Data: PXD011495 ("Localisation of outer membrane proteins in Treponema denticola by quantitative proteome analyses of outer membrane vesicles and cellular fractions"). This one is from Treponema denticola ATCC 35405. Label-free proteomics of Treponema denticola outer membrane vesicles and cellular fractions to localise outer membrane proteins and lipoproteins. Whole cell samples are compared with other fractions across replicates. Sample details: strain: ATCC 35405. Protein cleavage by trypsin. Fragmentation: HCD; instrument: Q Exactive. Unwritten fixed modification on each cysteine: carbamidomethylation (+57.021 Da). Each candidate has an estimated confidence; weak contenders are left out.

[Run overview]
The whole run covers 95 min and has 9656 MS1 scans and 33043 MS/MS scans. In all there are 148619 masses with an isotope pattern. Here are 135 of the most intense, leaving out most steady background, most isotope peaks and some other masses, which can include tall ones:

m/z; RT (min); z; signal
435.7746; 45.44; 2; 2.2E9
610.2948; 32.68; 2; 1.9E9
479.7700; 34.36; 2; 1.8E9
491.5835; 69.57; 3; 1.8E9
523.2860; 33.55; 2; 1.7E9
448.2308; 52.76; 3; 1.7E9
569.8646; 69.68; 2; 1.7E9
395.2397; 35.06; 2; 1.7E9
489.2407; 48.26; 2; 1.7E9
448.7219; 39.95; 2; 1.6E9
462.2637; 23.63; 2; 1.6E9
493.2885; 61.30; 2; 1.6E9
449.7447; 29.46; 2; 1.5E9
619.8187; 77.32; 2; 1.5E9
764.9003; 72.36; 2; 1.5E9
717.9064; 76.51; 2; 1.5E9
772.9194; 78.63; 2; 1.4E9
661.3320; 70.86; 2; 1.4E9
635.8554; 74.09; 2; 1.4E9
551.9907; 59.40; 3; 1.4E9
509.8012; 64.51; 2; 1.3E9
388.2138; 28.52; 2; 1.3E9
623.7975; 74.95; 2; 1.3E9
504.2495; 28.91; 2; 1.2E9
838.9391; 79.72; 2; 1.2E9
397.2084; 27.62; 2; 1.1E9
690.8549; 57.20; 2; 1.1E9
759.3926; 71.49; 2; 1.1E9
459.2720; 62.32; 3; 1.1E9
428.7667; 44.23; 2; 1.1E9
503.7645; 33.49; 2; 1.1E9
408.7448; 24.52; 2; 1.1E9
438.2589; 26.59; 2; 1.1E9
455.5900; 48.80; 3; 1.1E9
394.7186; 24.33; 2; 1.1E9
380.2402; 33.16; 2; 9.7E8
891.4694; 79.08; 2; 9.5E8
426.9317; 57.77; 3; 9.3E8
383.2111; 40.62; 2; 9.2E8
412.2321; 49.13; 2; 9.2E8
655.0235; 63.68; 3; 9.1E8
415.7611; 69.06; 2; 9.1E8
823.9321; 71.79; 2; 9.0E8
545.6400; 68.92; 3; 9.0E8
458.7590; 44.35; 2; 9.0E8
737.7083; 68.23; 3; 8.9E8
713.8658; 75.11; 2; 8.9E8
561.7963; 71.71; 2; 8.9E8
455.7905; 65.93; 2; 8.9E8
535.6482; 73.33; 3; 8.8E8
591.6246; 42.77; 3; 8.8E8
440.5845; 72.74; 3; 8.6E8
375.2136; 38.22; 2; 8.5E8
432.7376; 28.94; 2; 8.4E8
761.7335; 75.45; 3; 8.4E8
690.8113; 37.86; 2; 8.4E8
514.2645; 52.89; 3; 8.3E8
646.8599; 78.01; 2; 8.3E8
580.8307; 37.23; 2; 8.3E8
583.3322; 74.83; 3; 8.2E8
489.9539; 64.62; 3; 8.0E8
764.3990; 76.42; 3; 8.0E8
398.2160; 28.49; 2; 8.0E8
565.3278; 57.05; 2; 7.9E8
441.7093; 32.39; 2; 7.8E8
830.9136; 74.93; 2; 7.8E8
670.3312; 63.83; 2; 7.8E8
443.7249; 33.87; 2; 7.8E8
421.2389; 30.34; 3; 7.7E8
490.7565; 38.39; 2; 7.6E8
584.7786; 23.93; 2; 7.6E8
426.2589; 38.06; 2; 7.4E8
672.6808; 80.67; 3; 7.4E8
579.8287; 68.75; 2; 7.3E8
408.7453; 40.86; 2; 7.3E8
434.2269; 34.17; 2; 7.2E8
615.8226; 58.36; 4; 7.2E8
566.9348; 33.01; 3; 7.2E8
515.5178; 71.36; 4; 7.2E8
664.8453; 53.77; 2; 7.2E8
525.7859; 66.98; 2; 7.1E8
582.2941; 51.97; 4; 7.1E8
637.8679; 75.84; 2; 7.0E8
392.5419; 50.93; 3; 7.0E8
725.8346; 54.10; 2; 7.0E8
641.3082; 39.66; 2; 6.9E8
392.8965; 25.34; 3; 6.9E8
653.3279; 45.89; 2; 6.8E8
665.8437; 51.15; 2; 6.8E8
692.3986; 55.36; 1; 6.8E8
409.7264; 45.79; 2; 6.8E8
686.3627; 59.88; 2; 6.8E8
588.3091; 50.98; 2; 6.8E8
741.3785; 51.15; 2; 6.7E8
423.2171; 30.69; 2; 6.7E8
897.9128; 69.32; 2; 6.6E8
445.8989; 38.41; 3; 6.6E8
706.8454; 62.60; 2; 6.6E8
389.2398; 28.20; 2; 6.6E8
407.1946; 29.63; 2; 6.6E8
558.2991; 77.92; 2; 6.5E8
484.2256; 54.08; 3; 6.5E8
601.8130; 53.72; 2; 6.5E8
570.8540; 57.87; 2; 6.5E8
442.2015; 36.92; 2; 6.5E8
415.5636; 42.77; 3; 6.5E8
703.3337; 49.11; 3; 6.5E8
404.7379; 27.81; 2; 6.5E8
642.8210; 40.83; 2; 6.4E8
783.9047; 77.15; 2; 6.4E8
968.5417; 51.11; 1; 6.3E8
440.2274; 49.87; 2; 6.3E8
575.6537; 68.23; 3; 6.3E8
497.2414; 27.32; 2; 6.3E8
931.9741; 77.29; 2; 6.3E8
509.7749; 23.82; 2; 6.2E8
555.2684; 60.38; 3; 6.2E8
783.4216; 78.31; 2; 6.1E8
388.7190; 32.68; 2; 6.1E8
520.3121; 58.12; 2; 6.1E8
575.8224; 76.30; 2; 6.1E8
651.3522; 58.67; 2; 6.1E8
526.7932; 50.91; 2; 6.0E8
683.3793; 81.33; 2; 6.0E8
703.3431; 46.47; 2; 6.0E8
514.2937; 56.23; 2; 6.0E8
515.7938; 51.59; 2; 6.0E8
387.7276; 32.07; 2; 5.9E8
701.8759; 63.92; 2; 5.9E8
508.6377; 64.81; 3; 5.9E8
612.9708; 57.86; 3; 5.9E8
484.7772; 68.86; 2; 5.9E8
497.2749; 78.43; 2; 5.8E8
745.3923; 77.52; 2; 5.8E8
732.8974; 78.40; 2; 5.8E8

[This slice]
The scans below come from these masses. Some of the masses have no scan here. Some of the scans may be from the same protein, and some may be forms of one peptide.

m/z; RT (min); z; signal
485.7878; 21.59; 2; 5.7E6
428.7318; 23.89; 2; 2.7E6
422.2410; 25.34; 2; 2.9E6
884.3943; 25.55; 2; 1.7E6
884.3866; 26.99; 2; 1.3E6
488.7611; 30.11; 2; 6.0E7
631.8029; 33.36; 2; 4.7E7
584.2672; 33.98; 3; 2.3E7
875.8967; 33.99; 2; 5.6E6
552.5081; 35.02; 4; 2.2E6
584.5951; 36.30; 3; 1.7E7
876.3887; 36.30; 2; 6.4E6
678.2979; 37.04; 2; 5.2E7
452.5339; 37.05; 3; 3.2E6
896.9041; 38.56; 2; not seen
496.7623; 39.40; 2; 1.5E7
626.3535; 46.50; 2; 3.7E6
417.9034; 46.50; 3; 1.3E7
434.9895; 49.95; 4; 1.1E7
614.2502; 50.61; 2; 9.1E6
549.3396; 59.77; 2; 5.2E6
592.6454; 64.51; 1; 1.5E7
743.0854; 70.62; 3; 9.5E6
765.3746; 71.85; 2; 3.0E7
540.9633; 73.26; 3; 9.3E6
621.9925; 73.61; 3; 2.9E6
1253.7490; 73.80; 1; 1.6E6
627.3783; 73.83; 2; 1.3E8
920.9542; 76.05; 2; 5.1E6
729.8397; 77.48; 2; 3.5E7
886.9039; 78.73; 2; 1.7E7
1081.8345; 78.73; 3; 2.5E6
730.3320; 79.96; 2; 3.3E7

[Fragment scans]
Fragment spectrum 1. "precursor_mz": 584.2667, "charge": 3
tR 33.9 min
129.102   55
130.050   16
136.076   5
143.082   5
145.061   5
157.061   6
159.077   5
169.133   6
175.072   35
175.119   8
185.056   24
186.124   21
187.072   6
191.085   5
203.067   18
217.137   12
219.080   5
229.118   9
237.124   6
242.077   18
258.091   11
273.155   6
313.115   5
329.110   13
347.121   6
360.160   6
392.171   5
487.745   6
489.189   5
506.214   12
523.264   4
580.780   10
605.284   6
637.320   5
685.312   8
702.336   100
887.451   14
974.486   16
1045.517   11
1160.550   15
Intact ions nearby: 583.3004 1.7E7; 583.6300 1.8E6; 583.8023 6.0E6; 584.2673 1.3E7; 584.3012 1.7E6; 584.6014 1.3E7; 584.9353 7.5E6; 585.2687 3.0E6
Peak annotations: 145.061 [SG internal]; 159.077 [AS internal]; 175.072 [a2]; 175.119 [y1]; 185.056 [b2-H2O]; 186.124 [GK internal]; 187.072 [DA internal]; 191.085 [SM-CO internal]; 203.067 [b2]; 219.080 [SM internal]; 229.118 [ID internal]; 242.077 [b3-H2O]; 273.155 [SGK internal]; 329.110 [b4-H2O]; 347.121 [b4]; 360.160 [MID internal]; 392.171 [y3]; 487.745 [y9(2+)]; 489.189 [y4-NH3]; 506.214 [y4]; 523.264 [y10(2+)]; 580.780 [y11(2+)]; 605.284 [y5]; 637.320 [y12(2+)]; 685.312 [y6-NH3]; 702.336 [y6]; 887.451 [y8]; 974.486 [y9]; 1045.517 [y10]; 1160.550 [y11]
Peptide call: DSGSMIDASGKPVNGCR, 99%
From: Uncharacterized protein (TDE_2779, Q73IZ8)

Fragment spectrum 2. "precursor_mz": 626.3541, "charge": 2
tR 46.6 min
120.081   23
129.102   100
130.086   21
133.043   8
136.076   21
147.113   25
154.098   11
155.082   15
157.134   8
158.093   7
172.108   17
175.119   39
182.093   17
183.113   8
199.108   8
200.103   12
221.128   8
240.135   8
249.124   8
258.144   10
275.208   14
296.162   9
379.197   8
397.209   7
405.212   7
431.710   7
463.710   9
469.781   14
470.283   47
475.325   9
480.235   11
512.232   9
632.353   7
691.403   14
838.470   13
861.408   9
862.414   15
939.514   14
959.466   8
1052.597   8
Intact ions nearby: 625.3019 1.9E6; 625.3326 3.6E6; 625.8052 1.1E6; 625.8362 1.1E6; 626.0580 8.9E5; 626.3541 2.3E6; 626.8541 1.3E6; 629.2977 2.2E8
Peak annotations: 120.081 [imm(F)]; 129.102 [y1-H2O]; 130.086 [y1-NH3]; 147.113 [y1]; 172.108 [a2]; 182.093 [b2-H2O]; 200.103 [b2]; 275.208 [y2]; 296.162 [b3-NH3]; 397.209 [b4-NH3]; 475.325 [y4]; 691.403 [y6]; 838.470 [y7]; 939.514 [y8]; 1052.597 [y9]
Peptide call: QALTFTDSLKK, 99%
From: Conserved domain protein (TDE_1919, Q73LE6)

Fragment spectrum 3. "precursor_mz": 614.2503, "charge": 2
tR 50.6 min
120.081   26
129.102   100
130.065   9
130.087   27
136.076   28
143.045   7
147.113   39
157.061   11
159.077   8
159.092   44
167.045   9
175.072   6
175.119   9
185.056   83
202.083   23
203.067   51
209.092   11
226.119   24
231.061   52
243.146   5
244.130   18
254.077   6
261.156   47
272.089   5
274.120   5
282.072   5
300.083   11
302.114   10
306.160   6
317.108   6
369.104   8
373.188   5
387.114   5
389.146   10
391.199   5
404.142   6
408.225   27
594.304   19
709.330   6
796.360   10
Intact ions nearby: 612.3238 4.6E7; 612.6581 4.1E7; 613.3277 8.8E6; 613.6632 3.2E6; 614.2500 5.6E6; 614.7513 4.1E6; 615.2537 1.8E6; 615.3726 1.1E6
Peak annotations: 120.081 [imm(F)]; 129.102 [y1-H2O]; 130.087 [y1-NH3]; 147.113 [y1]; 159.092 [imm(W)]; 202.083 [SN internal]; 203.067 [a2]; 231.061 [b2]; 243.146 [y2-H2O]; 244.130 [y2-NH3]; 261.156 [y2]; 274.120 [DW-CO internal]; 300.083 [b3-H2O]; 302.114 [DW internal]; 317.108 [DSN internal]; 389.146 [SDW internal]; 391.199 [y3-NH3]; 404.142 [DSNS internal]; 408.225 [y3]; 594.304 [y4]; 709.330 [y5]; 796.360 [y6]
Peptide call: DDSNSDWFNK, 99%
From: Uncharacterized protein (TDE_2779, Q73IZ8)

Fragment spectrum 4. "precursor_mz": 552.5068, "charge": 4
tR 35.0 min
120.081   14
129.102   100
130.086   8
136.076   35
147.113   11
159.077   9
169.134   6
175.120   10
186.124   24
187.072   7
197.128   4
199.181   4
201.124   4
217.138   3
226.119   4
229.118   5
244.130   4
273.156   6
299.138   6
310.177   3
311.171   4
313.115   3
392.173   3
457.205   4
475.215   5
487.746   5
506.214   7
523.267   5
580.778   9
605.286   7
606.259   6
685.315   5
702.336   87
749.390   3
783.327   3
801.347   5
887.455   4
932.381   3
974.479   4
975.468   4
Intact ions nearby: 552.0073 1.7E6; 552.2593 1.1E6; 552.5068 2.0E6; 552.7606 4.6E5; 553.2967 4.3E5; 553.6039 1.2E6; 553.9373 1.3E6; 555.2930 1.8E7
Peak annotations: 136.076 [imm(Y)]; 159.077 [AS internal]; 169.134 [PV-CO internal]; 175.120 [y1]; 186.124 [GK internal]; 187.072 [DA internal]; 197.128 [PV internal]; 201.124 [ID-CO internal]; 229.118 [ID internal]; 244.130 [KD internal]; 273.156 [SGK internal]; 299.138 [a2]; 311.171 [PVN internal]; 392.173 [y3]; 487.746 [y9(2+)]; 506.214 [y4]; 523.267 [y10(2+)]; 580.778 [y11(2+)]; 605.286 [y5]; 685.315 [y6-NH3]; 702.336 [y6]; 783.327 [b7-H2O]; 801.347 [b7]; 887.455 [y8]; 932.381 [b8]; 974.479 [y9]
Peptide call: YYKDSGSMIDASGKPVNGCR isolated at M+2, 99%
From: Uncharacterized protein (TDE_2779, Q73IZ8)

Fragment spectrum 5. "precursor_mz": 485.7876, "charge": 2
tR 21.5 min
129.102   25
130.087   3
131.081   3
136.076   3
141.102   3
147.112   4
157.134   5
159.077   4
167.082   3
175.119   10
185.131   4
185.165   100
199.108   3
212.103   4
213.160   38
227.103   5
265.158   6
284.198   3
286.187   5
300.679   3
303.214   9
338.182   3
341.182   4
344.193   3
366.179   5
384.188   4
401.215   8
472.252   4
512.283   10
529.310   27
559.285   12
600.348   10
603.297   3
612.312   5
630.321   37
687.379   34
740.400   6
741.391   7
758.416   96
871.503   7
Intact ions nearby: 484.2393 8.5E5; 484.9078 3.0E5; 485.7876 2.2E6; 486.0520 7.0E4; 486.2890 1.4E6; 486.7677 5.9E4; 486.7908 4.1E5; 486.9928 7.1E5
Peak annotations: 129.102 [y1-H2O]; 130.087 [y1-NH3]; 131.081 [AS-CO internal]; 147.112 [y1]; 157.134 [IA-CO internal]; 159.077 [AS internal]; 185.131 [IA internal]; 185.165 [a2]; 199.108 [PE-CO internal]; 213.160 [b2]; 227.103 [PE internal]; 265.158 [y4(2+)]; 284.198 [b3]; 286.187 [y2-NH3]; 300.679 [y5(2+)]; 303.214 [y2]; 344.193 [y6(2+)]; 512.283 [y4-NH3]; 529.310 [y4]; 600.348 [y5]; 687.379 [y6]; 740.400 [y7-H2O]; 741.391 [y7-NH3]; 758.416 [y7]; 871.503 [y8]
Peptide call: VIASAPERK, 99%
From: Conserved domain protein (TDE_1919, Q73LE6)

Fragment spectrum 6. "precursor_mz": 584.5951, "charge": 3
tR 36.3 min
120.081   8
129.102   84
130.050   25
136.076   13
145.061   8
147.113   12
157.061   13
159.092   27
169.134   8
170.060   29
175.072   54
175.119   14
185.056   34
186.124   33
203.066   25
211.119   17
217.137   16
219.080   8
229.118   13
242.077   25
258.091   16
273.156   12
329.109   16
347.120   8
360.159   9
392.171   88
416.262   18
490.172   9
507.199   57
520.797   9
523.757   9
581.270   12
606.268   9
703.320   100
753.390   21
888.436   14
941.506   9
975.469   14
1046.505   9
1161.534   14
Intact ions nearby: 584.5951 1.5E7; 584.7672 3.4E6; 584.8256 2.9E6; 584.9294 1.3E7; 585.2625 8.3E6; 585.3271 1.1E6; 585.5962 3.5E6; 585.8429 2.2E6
Relative to scan 1, the neutral mass is about 0.99 Da heavier. Shared peaks include scan 1's b2, b4, y1 and y3. Shifted by that mass: scan 1's y4 to 507.199, y5 to 606.268, y6 to 703.320, y8 to 888.436, y9 to 975.469.
Peak annotations: 145.061 [SG internal]; 175.072 [a2]; 175.119 [y1]; 185.056 [b2-H2O]; 186.124 [GK internal]; 203.066 [b2]; 219.080 [SM internal]; 229.118 [ID internal]; 242.077 [b3-H2O]; 273.156 [SGK internal]; 329.109 [b4-H2O]; 347.120 [b4]; 360.159 [MID internal]; 392.171 [y3]; 490.172 [y4-NH3]; 507.199 [y4]; 523.757 [y10(2+)]; 581.270 [y11(2+)]; 606.268 [y5]; 703.320 [y6]; 888.436 [y8]; 975.469 [y9]; 1046.505 [y10]; 1161.534 [y11]
Peptide call: DSGSMIDASGKPVN[Deamidated]GCR, 99%
From: Uncharacterized protein (TDE_2779, Q73IZ8)

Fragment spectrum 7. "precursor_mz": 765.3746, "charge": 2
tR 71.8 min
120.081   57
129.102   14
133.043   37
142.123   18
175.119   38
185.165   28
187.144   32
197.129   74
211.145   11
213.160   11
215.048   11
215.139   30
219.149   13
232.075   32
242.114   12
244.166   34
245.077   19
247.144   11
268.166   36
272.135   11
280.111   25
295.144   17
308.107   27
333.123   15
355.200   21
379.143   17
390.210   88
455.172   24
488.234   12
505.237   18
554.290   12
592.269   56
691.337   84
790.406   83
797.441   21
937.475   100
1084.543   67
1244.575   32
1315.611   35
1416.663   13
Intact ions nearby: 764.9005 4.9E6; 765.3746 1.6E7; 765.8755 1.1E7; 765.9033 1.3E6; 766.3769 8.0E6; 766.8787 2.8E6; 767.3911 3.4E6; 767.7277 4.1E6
Peak annotations: 120.081 [imm(F)]; 133.043 [imm(C(cam))]; 175.119 [y1]; 187.144 [a2]; 197.129 [b2-H2O]; 215.139 [b2]; 219.149 [FV-CO internal]; 232.075 [AC internal]; 247.144 [FV internal]; 268.166 [b3-H2O]; 272.135 [y2-NH3]; 280.111 [CF-CO internal]; 295.144 [FF internal]; 308.107 [CF internal]; 333.123 [TAC internal]; 379.143 [ACF internal]; 390.210 [y3]; 455.172 [CFF internal]; 505.237 [y4]; 592.269 [y5]; 691.337 [y6]; 790.406 [y7]; 937.475 [y8]; 1084.543 [y9]; 1244.575 [y10]; 1315.611 [y11]; 1416.663 [y12]
Peptide call: ITACFFVVSDTNR, 99%
From: Uncharacterized protein (TDE_2779, Q73IZ8)

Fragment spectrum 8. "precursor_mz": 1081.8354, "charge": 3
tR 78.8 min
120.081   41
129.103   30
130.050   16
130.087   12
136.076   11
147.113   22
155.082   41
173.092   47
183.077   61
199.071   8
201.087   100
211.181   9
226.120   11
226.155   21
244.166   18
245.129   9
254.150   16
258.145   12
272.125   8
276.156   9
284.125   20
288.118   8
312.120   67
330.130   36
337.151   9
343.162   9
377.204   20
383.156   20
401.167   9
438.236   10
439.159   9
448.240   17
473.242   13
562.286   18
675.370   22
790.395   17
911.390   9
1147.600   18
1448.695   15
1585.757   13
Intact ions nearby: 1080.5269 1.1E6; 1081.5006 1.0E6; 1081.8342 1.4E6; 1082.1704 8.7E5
Peak annotations: 120.081 [imm(F)]; 129.103 [y1-H2O]; 130.087 [y1-NH3]; 147.113 [y1]; 173.092 [a2]; 183.077 [b2-H2O]; 201.087 [b2]; 245.129 [PF internal]; 258.145 [y2-H2O]; 272.125 [AEA internal]; 276.156 [y2]; 288.118 [AES internal]; 312.120 [b3-H2O]; 330.130 [b3]; 343.162 [ENV internal]; 377.204 [y3]; 383.156 [b4-H2O]; 401.167 [b4]; 439.159 [HGDE internal]; 448.240 [y4]; 473.242 [PFID internal]; 562.286 [y5]; 675.370 [y6]; 790.395 [y7]; 1147.600 [y10]; 1448.695 [y13]; 1585.757 [y14]
Peptide call: EAEAESSGFENVFFLHGDEPFIDLNATEK isolated at M+1, 90%
From: Conserved domain protein (TDE_1919, Q73LE6)

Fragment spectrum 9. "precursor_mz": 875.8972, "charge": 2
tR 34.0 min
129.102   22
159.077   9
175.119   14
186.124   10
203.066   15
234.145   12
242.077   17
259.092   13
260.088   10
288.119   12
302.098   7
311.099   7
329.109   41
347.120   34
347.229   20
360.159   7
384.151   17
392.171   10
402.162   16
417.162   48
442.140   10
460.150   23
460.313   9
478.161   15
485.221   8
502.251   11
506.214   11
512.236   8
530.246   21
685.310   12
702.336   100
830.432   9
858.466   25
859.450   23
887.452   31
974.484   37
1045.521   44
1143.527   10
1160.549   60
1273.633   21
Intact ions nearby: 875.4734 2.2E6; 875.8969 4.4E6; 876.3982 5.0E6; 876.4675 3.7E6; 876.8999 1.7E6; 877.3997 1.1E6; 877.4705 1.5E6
The same neutral mass as scan 1, at another charge and at about the same time. Recurring here: scan 1's y1, y3, y4, y6, y8, y9, y10 and y11.
Peak annotations: 159.077 [AS internal]; 175.119 [y1]; 186.124 [GK internal]; 203.066 [b2]; 242.077 [b3-H2O]; 260.088 [b3]; 329.109 [b4-H2O]; 347.120 [b4]; 360.159 [MID internal]; 392.171 [y3]; 460.150 [b5-H2O]; 478.161 [b5]; 506.214 [y4]; 685.310 [y6-NH3]; 702.336 [y6]; 830.432 [y7]; 887.452 [y8]; 974.484 [y9]; 1045.521 [y10]; 1143.527 [y11-NH3]; 1160.549 [y11]; 1273.633 [y12]
Peptide call: DSGSMIDASGKPVNGCR, 99%
From: Uncharacterized protein (TDE_2779, Q73IZ8)

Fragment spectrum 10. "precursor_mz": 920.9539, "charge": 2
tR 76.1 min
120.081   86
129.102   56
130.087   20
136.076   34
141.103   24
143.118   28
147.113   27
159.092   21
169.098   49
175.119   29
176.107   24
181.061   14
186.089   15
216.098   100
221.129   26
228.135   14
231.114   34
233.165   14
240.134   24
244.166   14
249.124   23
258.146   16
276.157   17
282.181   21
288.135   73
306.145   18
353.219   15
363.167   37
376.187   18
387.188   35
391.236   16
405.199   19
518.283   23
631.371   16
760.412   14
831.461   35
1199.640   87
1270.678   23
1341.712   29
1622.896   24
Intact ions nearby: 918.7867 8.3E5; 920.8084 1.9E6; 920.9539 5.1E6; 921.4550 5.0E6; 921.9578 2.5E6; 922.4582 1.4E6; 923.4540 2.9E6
Peak annotations: 120.081 [imm(F)]; 129.102 [y1-H2O]; 130.087 [y1-NH3]; 136.076 [imm(Y)]; 147.113 [y1]; 186.089 [NA internal]; 221.129 [a2]; 228.135 [IN internal]; 231.114 [b2-H2O]; 249.124 [b2]; 258.146 [y2-H2O]; 276.157 [y2]; 288.135 [b3-H2O]; 306.145 [b3]; 387.188 [y3-H2O]; 405.199 [y3]; 518.283 [y4]; 631.371 [y5]; 760.412 [y6]
Peptide call: FTGINAENYAELIEEK, 99%
From: Conserved domain protein (TDE_1919, Q73LE6)
Another precursor seems to contribute: SQFIDMLNSTPAIAAPAAESVSSPAKR, charge 3, m/z 920.48; its peaks: 175.119 [y1]; 216.098 [b2]; 363.167 [b3]; 1199.640 [y12]; 1270.678 [y13]; 1341.712 [y14]; 1622.896 [y17]

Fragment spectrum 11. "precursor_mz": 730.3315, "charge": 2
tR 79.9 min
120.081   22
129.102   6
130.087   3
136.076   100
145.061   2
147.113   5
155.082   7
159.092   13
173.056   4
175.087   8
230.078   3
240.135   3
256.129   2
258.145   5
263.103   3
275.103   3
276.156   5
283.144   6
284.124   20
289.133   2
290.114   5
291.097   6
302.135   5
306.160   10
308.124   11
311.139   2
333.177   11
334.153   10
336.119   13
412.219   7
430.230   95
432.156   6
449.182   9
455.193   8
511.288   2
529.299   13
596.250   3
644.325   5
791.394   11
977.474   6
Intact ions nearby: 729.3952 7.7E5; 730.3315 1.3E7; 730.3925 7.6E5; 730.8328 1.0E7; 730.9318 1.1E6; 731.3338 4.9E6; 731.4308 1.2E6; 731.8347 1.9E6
Peak annotations: 120.081 [imm(F)]; 129.102 [y1-H2O]; 130.087 [y1-NH3]; 136.076 [imm(Y)]; 145.061 [a2]; 147.113 [y1]; 155.082 [PG internal]; 159.092 [imm(W)]; 173.056 [b2]; 258.145 [y2-H2O]; 263.103 [FD internal]; 276.156 [y2]; 283.144 [YF-CO internal]; 284.124 [PGE internal]; 306.160 [FW-CO internal]; 308.124 [a3]; 311.139 [YF internal]; 333.177 [y3]; 334.153 [FW internal]; 336.119 [b3]; 412.219 [y4-H2O]; 430.230 [y4]; 449.182 [WFD internal]; 511.288 [y5-H2O]; 529.299 [y5]; 596.250 [FWFD internal]; 644.325 [y6]; 791.394 [y7]; 977.474 [y8]
Peptide call: N[Deamidated]GYFWFDVPGEK, 98%
From: Uncharacterized protein (TDE_2779, Q73IZ8)

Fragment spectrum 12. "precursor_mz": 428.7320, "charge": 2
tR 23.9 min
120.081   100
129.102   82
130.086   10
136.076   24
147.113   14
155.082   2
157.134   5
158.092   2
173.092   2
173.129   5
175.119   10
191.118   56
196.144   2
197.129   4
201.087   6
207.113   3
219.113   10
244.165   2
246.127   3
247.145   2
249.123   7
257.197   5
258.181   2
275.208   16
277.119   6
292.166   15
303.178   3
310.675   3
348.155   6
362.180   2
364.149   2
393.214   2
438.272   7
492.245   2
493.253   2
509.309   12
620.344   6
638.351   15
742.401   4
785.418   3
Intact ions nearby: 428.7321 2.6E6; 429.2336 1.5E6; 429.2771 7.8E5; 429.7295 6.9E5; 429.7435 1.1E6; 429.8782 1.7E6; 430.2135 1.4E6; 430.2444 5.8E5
Peak annotations: 120.081 [imm(F)]; 129.102 [y1-H2O]; 130.086 [y1-NH3]; 136.076 [imm(Y)]; 147.113 [y1]; 173.092 [EA-CO internal]; 191.118 [a2]; 201.087 [EA internal]; 219.113 [b2]; 249.123 [FE-CO internal]; 257.197 [y2-H2O]; 258.181 [y2-NH3]; 275.208 [y2]; 277.119 [FE internal]; 292.166 [YK internal]; 310.675 [y5-H2O(2+)]; 348.155 [b3]; 364.149 [EAY internal]; 393.214 [y6(2+)]; 438.272 [y3]; 492.245 [EAYK internal]; 509.309 [y4]; 620.344 [y5-H2O]; 638.351 [y5]; 785.418 [y6]
Peptide call: AFEAYKK, 99%
From: Conserved domain protein (TDE_1919, Q73LE6)

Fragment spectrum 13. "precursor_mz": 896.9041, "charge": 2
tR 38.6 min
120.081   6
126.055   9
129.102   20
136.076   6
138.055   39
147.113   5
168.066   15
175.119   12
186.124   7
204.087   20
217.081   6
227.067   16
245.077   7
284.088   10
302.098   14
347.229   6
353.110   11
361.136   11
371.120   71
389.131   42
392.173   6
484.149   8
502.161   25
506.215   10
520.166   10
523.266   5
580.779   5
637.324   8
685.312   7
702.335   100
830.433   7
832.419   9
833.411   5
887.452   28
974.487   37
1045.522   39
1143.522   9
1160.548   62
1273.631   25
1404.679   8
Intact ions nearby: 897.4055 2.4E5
Compared with scan 9, this peptide measures about 42.01 Da heavier. Recurring here: that scan's y4, y6, y7, y8, y9, y10, y11 and y12. Moved by the same mass: scan 9's b2 to 245.077, b3 to 302.098, b4 to 389.131, b5 to 520.166.
Peak annotations: 175.119 [y1]; 186.124 [GK internal]; 217.081 [a2]; 227.067 [b2-H2O]; 245.077 [b2]; 284.088 [b3-H2O]; 302.098 [b3]; 361.136 [a4]; 371.120 [b4-H2O]; 389.131 [b4]; 392.173 [y3]; 502.161 [b5-H2O]; 506.215 [y4]; 520.166 [b5]; 523.266 [y10(2+)]; 580.779 [y11(2+)]; 637.324 [y12(2+)]; 685.312 [y6-NH3]; 702.335 [y6]; 830.433 [y7]; 887.452 [y8]; 974.487 [y9]; 1045.522 [y10]; 1143.522 [y11-NH3]; 1160.548 [y11]; 1273.631 [y12]; 1404.679 [y13]
Peptide call: [Acetyl]-DSGSMIDASGKPVNGCR, 90%
From: Uncharacterized protein (TDE_2779, Q73IZ8)

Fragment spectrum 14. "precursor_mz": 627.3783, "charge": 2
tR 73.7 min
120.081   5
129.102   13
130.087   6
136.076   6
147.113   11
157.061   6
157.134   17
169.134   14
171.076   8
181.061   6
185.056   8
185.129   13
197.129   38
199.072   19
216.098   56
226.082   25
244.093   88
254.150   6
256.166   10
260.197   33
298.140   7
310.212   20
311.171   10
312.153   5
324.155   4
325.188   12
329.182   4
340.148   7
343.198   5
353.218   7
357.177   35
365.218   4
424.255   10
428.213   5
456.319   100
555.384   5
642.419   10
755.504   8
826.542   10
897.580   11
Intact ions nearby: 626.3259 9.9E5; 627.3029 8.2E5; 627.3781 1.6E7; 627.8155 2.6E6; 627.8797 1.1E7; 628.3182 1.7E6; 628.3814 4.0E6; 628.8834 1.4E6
Peak annotations: 129.102 [y1-H2O]; 130.087 [y1-NH3]; 147.113 [y1]; 157.134 [IA-CO internal]; 169.134 [VP-CO internal]; 185.129 [IA internal]; 197.129 [VP internal]; 216.098 [a2]; 226.082 [b2-H2O]; 244.093 [b2]; 256.166 [IAA internal]; 260.197 [y2]; 310.212 [PVI internal]; 329.182 [a3]; 340.148 [b3-NH3]; 343.198 [AALS internal]; 357.177 [b3]; 428.213 [b4]; 456.319 [y4]; 555.384 [y5]; 642.419 [y6]; 755.504 [y7]; 826.542 [y8]; 897.580 [y9]
Peptide call: NEIAALSVPVIK, 99%
From: Uncharacterized protein (TDE_2779, Q73IZ8)

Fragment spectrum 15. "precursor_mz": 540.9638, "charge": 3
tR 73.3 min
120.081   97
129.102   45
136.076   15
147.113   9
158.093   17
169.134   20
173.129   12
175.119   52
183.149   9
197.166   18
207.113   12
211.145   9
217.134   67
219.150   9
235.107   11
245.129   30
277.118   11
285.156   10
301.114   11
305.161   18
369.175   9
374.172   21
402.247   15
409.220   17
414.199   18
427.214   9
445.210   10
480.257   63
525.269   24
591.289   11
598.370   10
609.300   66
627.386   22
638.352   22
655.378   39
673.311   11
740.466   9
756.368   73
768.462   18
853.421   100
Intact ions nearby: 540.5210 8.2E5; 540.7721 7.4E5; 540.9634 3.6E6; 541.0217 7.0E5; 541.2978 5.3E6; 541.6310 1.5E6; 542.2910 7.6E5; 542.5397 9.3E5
Peak annotations: 120.081 [imm(F)]; 158.093 [y1-NH3]; 175.119 [y1]; 183.149 [IP-CO internal]; 207.113 [SF-CO internal]; 211.145 [IP internal]; 217.134 [PF-CO internal]; 235.107 [SF internal]; 245.129 [PF internal]; 277.118 [FE internal]; 285.156 [NGI internal]; 301.114 [ENG internal]; 305.161 [y2-NH3]; 374.172 [PFE internal]; 409.220 [y3]; 414.199 [LENG internal]; 427.214 [y7(2+)]; 445.210 [PFEA internal]; 480.257 [y4]; 525.269 [b5-NH3]; 591.289 [y5-H2O]; 609.300 [y5]; 627.386 [a6]; 638.352 [b6-NH3]; 655.378 [b6]; 740.466 [a7]; 756.368 [y6]; 768.462 [b7]; 853.421 [y7]
Peptide call: KLENGIIPFEASFR, 99%
From: Conserved domain protein (TDE_1919, Q73LE6)

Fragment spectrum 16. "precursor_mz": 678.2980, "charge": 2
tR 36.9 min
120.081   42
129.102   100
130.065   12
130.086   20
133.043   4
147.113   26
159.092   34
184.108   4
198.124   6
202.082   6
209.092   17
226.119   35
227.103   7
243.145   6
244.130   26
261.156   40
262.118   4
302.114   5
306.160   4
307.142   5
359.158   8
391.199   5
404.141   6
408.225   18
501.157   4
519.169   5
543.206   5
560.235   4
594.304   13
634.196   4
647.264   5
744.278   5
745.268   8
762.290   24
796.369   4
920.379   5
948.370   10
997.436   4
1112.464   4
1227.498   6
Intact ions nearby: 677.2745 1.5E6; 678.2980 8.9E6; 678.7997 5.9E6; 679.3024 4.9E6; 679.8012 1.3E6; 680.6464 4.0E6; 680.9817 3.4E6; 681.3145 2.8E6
Against scan 3, the neutral mass is about 128.10 Da heavier. Shared peaks include scan 3's y1, y2, y3, y4 and y6. Moved by the same mass: that scan's b2 to 359.158 (b3 here).
Peak annotations: 120.081 [imm(F)]; 129.102 [y1-H2O]; 130.086 [y1-NH3]; 147.113 [y1]; 159.092 [imm(W)]; 202.082 [SN internal]; 226.119 [b2-H2O]; 227.103 [b2-NH3]; 243.145 [y2-H2O]; 244.130 [b2]; 261.156 [y2]; 262.118 [FN internal]; 302.114 [DW internal]; 359.158 [b3]; 391.199 [y3-NH3]; 404.141 [DSNS internal]; 408.225 [y3]; 543.206 [b5-NH3]; 560.235 [b5]; 594.304 [y4]; 647.264 [b6]; 744.278 [b7-H2O]; 745.268 [b7-NH3]; 762.290 [b7]; 796.369 [y6]; 920.379 [a8]; 948.370 [b8]; 997.436 [y8]; 1112.464 [y9]; 1227.498 [y10]
Peptide call: KDDSNSDWFNK, 99%
From: Uncharacterized protein (TDE_2779, Q73IZ8)

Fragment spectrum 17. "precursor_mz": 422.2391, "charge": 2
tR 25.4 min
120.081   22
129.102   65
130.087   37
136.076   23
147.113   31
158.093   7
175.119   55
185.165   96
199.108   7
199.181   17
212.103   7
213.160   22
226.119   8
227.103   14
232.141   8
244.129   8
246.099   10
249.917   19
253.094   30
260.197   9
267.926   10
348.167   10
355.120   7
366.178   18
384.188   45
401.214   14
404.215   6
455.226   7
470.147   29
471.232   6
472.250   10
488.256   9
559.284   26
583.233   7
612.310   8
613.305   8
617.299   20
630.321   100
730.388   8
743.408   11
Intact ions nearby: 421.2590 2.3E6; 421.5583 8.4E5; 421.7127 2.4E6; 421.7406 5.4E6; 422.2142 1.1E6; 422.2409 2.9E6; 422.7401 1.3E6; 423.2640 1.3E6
Peak annotations: 158.093 [y1-NH3]; 175.119 [y1]; 185.165 [a2]; 199.108 [PE-CO internal]; 213.160 [b2]; 227.103 [PE internal]; 384.188 [y3-NH3]; 401.214 [y3]; 455.226 [y4-NH3]; 472.250 [y4]; 559.284 [y5]; 612.310 [y6-H2O]; 630.321 [y6]; 743.408 [y7]
Peptide call: VIASAPER isolated at M+1, 90%
From: Conserved domain protein (TDE_1919, Q73LE6)

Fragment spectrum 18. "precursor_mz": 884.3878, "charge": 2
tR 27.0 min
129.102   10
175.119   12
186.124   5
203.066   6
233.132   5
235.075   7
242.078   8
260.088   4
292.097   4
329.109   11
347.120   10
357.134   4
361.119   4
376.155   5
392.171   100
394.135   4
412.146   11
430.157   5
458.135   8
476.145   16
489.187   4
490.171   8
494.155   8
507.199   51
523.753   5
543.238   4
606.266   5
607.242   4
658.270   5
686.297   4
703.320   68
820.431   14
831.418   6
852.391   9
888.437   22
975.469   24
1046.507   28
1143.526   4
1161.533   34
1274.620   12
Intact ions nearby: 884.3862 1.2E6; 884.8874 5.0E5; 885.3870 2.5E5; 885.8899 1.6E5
Compared with scan 6, the neutral mass is about 16.00 Da heavier. Shared peaks include that scan's y4, y5, y6, y8, y9, y10, y10(2+) and y11.
Peak annotations: 175.119 [y1]; 186.124 [GK internal]; 203.066 [b2]; 235.075 [SM[Oxidation] internal]; 242.078 [b3-H2O]; 260.088 [b3]; 292.097 [GSM[Oxidation] internal]; 329.109 [b4-H2O]; 347.120 [b4]; 376.155 [M[Oxidation]ID internal]; 392.171 [y3]; 430.157 [b5-CH4SO]; 476.145 [b5-H2O]; 489.187 [y4-H2O]; 490.171 [y4-NH3]; 494.155 [b5]; 507.199 [y4]; 523.753 [y10(2+)]; 543.238 [b6-CH4SO]; 606.266 [y5]; 607.242 [b6]; 658.270 [b7-CH4SO]; 686.297 [y6-NH3]; 703.320 [y6]; 831.418 [y7]; 852.391 [parent-CH4SO(2+)]; 888.437 [y8]; 975.469 [y9]; 1046.507 [y10]; 1143.526 [y11-H2O]; 1161.533 [y11]; 1274.620 [y12]
Peptide call: DSGSM[Oxidation]IDASGKPVN[Deamidated]GCR, 99%
From: Uncharacterized protein (TDE_2779, Q73IZ8)

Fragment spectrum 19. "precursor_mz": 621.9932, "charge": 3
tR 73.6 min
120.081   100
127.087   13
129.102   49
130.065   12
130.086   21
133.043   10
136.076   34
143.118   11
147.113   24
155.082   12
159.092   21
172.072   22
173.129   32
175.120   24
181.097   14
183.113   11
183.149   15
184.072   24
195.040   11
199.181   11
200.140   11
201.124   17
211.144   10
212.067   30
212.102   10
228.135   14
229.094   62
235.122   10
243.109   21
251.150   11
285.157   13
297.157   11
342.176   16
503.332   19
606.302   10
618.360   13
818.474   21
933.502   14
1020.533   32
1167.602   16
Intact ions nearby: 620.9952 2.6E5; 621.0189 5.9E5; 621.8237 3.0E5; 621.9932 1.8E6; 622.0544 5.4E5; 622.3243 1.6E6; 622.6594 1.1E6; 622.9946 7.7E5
Peak annotations: 120.081 [imm(F)]; 129.102 [y1-H2O]; 130.086 [y1-NH3]; 147.113 [y1]; 172.072 [GN internal]; 173.129 [SL-CO internal]; 183.113 [SL-H2O internal]; 200.140 [y3-NH3(2+)]; 201.124 [SL internal]; 212.067 [b2-NH3]; 228.135 [NI internal]; 229.094 [b2]; 243.109 [GNA internal]; 285.157 [LGN internal]; 342.176 [b3]; 503.332 [y4]; 618.360 [y5]; 818.474 [y7]; 933.502 [y8]; 1020.533 [y9]; 1167.602 [y10]
Peptide call: NNILGNAFSDSLDSIRK, 99%
From: Conserved domain protein (TDE_1919, Q73LE6)

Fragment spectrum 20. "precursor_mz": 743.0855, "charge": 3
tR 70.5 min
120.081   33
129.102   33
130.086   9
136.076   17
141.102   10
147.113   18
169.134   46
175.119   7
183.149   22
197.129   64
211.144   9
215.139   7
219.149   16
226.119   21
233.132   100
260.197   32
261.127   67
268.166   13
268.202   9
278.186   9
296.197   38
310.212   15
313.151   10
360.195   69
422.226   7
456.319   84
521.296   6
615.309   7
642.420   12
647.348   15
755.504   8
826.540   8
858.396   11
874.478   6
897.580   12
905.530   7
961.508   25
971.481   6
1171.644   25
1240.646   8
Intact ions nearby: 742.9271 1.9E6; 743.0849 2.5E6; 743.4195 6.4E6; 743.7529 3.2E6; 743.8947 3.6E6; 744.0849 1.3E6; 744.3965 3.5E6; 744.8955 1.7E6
Compared with scan 14, this peptide measures about 973.49 Da heavier. Recurring here: scan 14's y1, y2, y4, y6, y7, y8 and y9.
Peak annotations: 129.102 [y1-H2O]; 130.086 [y1-NH3]; 147.113 [y1]; 197.129 [b2-CH4SO]; 226.119 [PQ internal]; 233.132 [a2]; 260.197 [y2]; 261.127 [b2]; 296.197 [b3-CH4SO]; 310.212 [IVP internal]; 313.151 [PQS internal]; 360.195 [b3]; 456.319 [y4]; 615.309 [PQSSSK internal]; 642.420 [y6]; 755.504 [y7]; 826.540 [y8]; 897.580 [y9]
Peptide call: M[Oxidation]IVPQSSSKNEIAALSVPVIK, 90%
From: Uncharacterized protein (TDE_2779, Q73IZ8)

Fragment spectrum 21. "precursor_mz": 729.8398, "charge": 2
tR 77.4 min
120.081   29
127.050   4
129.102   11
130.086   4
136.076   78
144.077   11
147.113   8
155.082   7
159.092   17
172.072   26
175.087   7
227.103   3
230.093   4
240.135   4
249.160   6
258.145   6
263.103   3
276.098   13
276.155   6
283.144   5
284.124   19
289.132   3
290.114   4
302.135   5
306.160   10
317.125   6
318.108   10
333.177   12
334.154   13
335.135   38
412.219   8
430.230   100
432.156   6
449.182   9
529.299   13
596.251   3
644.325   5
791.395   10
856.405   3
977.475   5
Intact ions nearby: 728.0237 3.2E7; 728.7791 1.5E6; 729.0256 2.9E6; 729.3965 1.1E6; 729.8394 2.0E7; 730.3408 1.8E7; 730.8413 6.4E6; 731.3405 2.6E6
Against scan 11, this peptide measures about 0.98 Da lighter. Shared peaks include scan 11's y1, y2, y3, y4, y5, y6, y7 and y8. Moved by the same mass: scan 11's b2 to 172.072, b3 to 335.135.
Peak annotations: 120.081 [imm(F)]; 129.102 [y1-H2O]; 130.086 [y1-NH3]; 136.076 [imm(Y)]; 144.077 [a2]; 147.113 [y1]; 155.082 [PG internal]; 159.092 [imm(W)]; 172.072 [b2]; 258.145 [y2-H2O]; 263.103 [FD internal]; 276.155 [y2]; 284.124 [PGE internal]; 306.160 [FW-CO internal]; 317.125 [b3-H2O]; 318.108 [b3-NH3]; 333.177 [y3]; 334.154 [FW internal]; 335.135 [b3]; 412.219 [y4-H2O]; 430.230 [y4]; 449.182 [WFD internal]; 529.299 [y5]; 596.251 [FWFD internal]; 644.325 [y6]; 791.395 [y7]; 977.475 [y8]
Peptide call: NGYFWFDVPGEK, 99%
From: Uncharacterized protein (TDE_2779, Q73IZ8)

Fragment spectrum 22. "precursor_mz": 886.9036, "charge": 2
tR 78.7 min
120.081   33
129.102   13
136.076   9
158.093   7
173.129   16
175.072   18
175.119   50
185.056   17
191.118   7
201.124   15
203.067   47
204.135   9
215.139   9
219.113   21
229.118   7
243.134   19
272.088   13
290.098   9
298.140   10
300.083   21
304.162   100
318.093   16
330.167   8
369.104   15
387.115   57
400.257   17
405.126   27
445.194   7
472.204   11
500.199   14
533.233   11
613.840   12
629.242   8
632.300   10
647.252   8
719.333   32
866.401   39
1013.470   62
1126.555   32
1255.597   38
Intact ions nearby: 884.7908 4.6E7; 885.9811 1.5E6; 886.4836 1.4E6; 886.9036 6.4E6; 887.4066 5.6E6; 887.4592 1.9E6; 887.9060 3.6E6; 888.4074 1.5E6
Peak annotations: 120.081 [imm(F)]; 158.093 [y1-NH3]; 173.129 [SI-CO internal]; 175.072 [a2]; 175.119 [y1]; 185.056 [b2-H2O]; 201.124 [SI internal]; 203.067 [b2]; 215.139 [IE-CO internal]; 243.134 [IE internal]; 290.098 [a3]; 300.083 [b3-H2O]; 304.162 [y2]; 318.093 [b3]; 330.167 [SIE internal]; 387.115 [b4-H2O]; 405.126 [b4]; 445.194 [DSIE internal]; 500.199 [b5-H2O]; 533.233 [y4]; 629.242 [b6-H2O]; 632.300 [y5]; 647.252 [b6]; 719.333 [y6]; 866.401 [y7]; 1013.470 [y8]; 1126.555 [y9]; 1255.597 [y10]
Peptide call: DSDSIEIFFSVNDER, 99%
From: Uncharacterized protein (TDE_2779, Q73IZ8)

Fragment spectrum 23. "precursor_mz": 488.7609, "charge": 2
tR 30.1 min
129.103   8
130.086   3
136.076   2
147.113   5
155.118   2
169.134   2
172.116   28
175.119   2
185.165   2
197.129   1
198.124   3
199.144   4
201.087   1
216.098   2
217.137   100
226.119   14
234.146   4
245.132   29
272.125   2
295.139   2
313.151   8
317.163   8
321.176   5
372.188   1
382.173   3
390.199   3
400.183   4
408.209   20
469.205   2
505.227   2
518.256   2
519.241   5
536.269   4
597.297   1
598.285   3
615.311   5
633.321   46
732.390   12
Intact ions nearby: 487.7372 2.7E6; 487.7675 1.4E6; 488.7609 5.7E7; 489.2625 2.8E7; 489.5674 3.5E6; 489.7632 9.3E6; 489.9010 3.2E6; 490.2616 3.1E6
Peak annotations: 129.103 [y1-H2O]; 130.086 [y1-NH3]; 147.113 [y1]; 169.134 [VP-CO internal]; 197.129 [VP internal]; 198.124 [PQ-CO internal]; 216.098 [QS internal]; 217.137 [a2]; 226.119 [PQ internal]; 234.146 [y2]; 245.132 [b2]; 295.139 [PQS-H2O internal]; 313.151 [PQS internal]; 317.163 [y6(2+)]; 321.176 [y3]; 390.199 [y4-H2O]; 400.183 [PQSS internal]; 408.209 [y4]; 518.256 [y5-H2O]; 519.241 [y5-NH3]; 536.269 [y5]; 615.311 [y6-H2O]; 633.321 [y6]; 732.390 [y7]
Peptide call: MIVPQSSSK, 99%
From: Uncharacterized protein (TDE_2779, Q73IZ8)

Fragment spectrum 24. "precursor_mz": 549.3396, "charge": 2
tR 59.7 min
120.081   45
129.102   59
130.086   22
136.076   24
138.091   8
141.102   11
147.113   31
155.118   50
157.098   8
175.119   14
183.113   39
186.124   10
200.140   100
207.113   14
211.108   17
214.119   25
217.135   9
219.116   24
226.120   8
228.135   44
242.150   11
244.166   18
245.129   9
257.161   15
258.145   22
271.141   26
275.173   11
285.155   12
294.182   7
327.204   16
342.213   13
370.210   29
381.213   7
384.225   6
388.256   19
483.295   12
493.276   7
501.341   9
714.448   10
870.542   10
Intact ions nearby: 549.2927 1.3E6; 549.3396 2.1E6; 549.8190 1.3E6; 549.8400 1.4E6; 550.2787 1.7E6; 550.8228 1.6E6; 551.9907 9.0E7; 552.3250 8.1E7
Peak annotations: 129.102 [y1-H2O]; 130.086 [y1-NH3]; 147.113 [y1]; 200.140 [a2]; 211.108 [b2-NH3]; 228.135 [b2]; 257.161 [a3]; 258.145 [y2-NH3]; 271.141 [GVN internal]; 275.173 [y2]; 285.155 [b3]; 327.204 [NVI internal]; 370.210 [GVNV internal]; 384.225 [b4]; 388.256 [y3]; 501.341 [y4]; 714.448 [y6]; 870.542 [y8]
Peptide call: NLGVNVIIQK, 99%
From: Conserved domain protein (TDE_1919, Q73LE6)

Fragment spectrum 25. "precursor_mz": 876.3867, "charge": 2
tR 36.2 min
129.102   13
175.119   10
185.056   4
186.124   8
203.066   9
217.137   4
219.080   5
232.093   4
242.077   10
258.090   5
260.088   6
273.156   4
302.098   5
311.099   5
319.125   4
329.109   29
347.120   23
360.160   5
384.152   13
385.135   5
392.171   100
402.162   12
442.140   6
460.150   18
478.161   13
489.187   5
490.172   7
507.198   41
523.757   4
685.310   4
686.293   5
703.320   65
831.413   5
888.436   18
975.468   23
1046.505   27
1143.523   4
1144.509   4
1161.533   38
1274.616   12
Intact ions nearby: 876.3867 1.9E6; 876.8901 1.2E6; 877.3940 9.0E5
The same neutral mass as scan 6, in a different charge state and at about the same time. Shared peaks include that scan's y3, y4, y6, y8, y9, y10, y10(2+) and y11.
Peak annotations: 175.119 [y1]; 185.056 [b2-H2O]; 186.124 [GK internal]; 203.066 [b2]; 219.080 [SM internal]; 232.093 [a3]; 242.077 [b3-H2O]; 260.088 [b3]; 273.156 [SGK internal]; 319.125 [a4]; 329.109 [b4-H2O]; 347.120 [b4]; 360.160 [MID internal]; 392.171 [y3]; 460.150 [b5-H2O]; 478.161 [b5]; 489.187 [y4-H2O]; 490.172 [y4-NH3]; 507.198 [y4]; 523.757 [y10(2+)]; 686.293 [y6-NH3]; 703.320 [y6]; 831.413 [y7]; 888.436 [y8]; 975.468 [y9]; 1046.505 [y10]; 1143.523 [y11-H2O]; 1144.509 [y11-NH3]; 1161.533 [y11]; 1274.616 [y12]
Peptide call: DSGSMIDASGKPVN[Deamidated]GCR, 99%
From: Uncharacterized protein (TDE_2779, Q73IZ8)

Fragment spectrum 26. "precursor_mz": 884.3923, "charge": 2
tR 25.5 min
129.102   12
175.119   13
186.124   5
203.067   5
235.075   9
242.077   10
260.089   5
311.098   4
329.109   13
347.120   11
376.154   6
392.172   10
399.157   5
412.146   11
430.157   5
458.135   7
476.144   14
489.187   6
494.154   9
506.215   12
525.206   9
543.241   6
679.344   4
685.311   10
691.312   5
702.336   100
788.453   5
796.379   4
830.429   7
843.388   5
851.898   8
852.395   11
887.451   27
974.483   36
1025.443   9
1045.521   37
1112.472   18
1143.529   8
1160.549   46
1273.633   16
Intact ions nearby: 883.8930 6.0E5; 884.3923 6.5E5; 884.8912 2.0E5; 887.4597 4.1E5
Peak annotations: 175.119 [y1]; 186.124 [GK internal]; 203.067 [b2]; 235.075 [SM[Oxidation] internal]; 242.077 [b3-H2O]; 260.089 [b3]; 329.109 [b4-H2O]; 347.120 [b4]; 376.154 [M[Oxidation]ID internal]; 392.172 [y3]; 430.157 [b5-CH4SO]; 476.144 [b5-H2O]; 489.187 [y4-NH3]; 494.154 [b5]; 506.215 [y4]; 543.241 [b6-CH4SO]; 685.311 [y6-NH3]; 702.336 [y6]; 830.429 [y7]; 851.898 [parent-CH4SO(2+)]; 852.395 [parent-CH4SO(2+)+i]; 887.451 [y8]; 974.483 [y9]; 1045.521 [y10]; 1143.529 [y11-NH3]; 1160.549 [y11]; 1273.633 [y12]
Peptide call: DSGSM[Oxidation]IDASGKPVNGCR isolated at M+1, 99%
From: Uncharacterized protein (TDE_2779, Q73IZ8)

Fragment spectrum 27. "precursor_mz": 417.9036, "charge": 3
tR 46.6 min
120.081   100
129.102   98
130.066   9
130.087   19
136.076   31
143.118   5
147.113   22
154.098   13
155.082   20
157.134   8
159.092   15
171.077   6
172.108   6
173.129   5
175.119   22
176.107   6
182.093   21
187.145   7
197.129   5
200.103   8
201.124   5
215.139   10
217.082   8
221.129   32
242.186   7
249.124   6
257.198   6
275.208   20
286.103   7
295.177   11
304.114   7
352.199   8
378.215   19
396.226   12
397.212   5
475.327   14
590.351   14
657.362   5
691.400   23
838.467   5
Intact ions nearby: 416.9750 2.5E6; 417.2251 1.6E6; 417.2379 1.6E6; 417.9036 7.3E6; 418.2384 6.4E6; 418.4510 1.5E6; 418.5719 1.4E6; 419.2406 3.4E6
Same neutral mass as scan 2, in a different charge state and at about the same time. Recurring here: scan 2's b2, y1, y2, y4, y6 and y7.
Peak annotations: 120.081 [imm(F)]; 129.102 [y1-H2O]; 130.087 [y1-NH3]; 147.113 [y1]; 172.108 [a2]; 173.129 [SL-CO internal]; 182.093 [b2-H2O]; 187.145 [LT-CO internal]; 197.129 [LT-H2O internal]; 200.103 [b2]; 201.124 [SL internal]; 215.139 [LT internal]; 217.082 [TD internal]; 221.129 [TF-CO internal]; 242.186 [LK internal]; 249.124 [TF internal]; 257.198 [y2-H2O]; 275.208 [y2]; 286.103 [TDS-H2O internal]; 295.177 [b3-H2O]; 304.114 [TDS internal]; 396.226 [b4-H2O]; 397.212 [b4-NH3]; 475.327 [y4]; 590.351 [y5]; 691.400 [y6]; 838.467 [y7]
Peptide call: QALTFTDSLKK, 99%
From: Conserved domain protein (TDE_1919, Q73LE6)

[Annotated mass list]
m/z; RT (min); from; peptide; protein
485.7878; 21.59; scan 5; VIASAPERK; Conserved domain protein (Q73LE6)
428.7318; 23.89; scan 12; AFEAYKK; Conserved domain protein (Q73LE6)
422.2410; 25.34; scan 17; VIASAPER isolated at M+1; Conserved domain protein (Q73LE6)
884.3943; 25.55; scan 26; DSGSM[Oxidation]IDASGKPVNGCR isolated at M+1; Uncharacterized protein (Q73IZ8)
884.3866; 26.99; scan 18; DSGSM[Oxidation]IDASGKPVN[Deamidated]GCR; Uncharacterized protein (Q73IZ8)
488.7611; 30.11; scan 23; MIVPQSSSK; Uncharacterized protein (Q73IZ8)
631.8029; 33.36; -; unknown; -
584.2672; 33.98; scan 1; DSGSMIDASGKPVNGCR; Uncharacterized protein (Q73IZ8)
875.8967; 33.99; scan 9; DSGSMIDASGKPVNGCR; Uncharacterized protein (Q73IZ8)
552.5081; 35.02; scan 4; YYKDSGSMIDASGKPVNGCR isolated at M+2; Uncharacterized protein (Q73IZ8)
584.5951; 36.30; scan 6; DSGSMIDASGKPVN[Deamidated]GCR; Uncharacterized protein (Q73IZ8)
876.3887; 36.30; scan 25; DSGSMIDASGKPVN[Deamidated]GCR; Uncharacterized protein (Q73IZ8)
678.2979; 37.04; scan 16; KDDSNSDWFNK; Uncharacterized protein (Q73IZ8)
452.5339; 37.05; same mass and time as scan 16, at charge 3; KDDSNSDWFNK; Uncharacterized protein (Q73IZ8)
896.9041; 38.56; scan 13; [Acetyl]-DSGSMIDASGKPVNGCR; Uncharacterized protein (Q73IZ8)
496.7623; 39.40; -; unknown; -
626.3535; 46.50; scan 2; QALTFTDSLKK; Conserved domain protein (Q73LE6)
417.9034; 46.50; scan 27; QALTFTDSLKK; Conserved domain protein (Q73LE6)
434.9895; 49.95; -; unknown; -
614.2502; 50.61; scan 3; DDSNSDWFNK; Uncharacterized protein (Q73IZ8)
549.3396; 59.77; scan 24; NLGVNVIIQK; Conserved domain protein (Q73LE6)
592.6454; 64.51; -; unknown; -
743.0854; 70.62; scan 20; M[Oxidation]IVPQSSSKNEIAALSVPVIK; Uncharacterized protein (Q73IZ8)
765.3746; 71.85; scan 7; ITACFFVVSDTNR; Uncharacterized protein (Q73IZ8)
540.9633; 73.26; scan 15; KLENGIIPFEASFR; Conserved domain protein (Q73LE6)
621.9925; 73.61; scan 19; NNILGNAFSDSLDSIRK; Conserved domain protein (Q73LE6)
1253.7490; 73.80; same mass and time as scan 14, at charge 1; NEIAALSVPVIK; Uncharacterized protein (Q73IZ8)
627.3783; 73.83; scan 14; NEIAALSVPVIK; Uncharacterized protein (Q73IZ8)
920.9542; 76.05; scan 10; FTGINAENYAELIEEK; Conserved domain protein (Q73LE6)
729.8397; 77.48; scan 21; NGYFWFDVPGEK; Uncharacterized protein (Q73IZ8)
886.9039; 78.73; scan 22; DSDSIEIFFSVNDER; Uncharacterized protein (Q73IZ8)
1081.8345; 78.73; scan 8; EAEAESSGFENVFFLHGDEPFIDLNATEK isolated at M+1; Conserved domain protein (Q73LE6)
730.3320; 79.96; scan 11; N[Deamidated]GYFWFDVPGEK; Uncharacterized protein (Q73IZ8)

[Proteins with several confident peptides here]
- Scans 1, 3, 4, 6, 7, 9, 11, 13, 14, 16, 18, 20, 21, 22, 23, 25 and 26: 10 peptides of Uncharacterized protein (TDE_2779, Q73IZ8). These scans cover residues 135-155, 160-174, 177-208 and 223-246 of its 265 residues.
- Scans 2, 5, 8, 10, 12, 15, 17, 19, 24 and 27: 9 peptides of Conserved domain protein (TDE_1919, Q73LE6). These scans cover residues 19-32, 91-119, 212-227, 336-344, 381-391, 420-429, 478-494 and 496-502 of its 523 residues.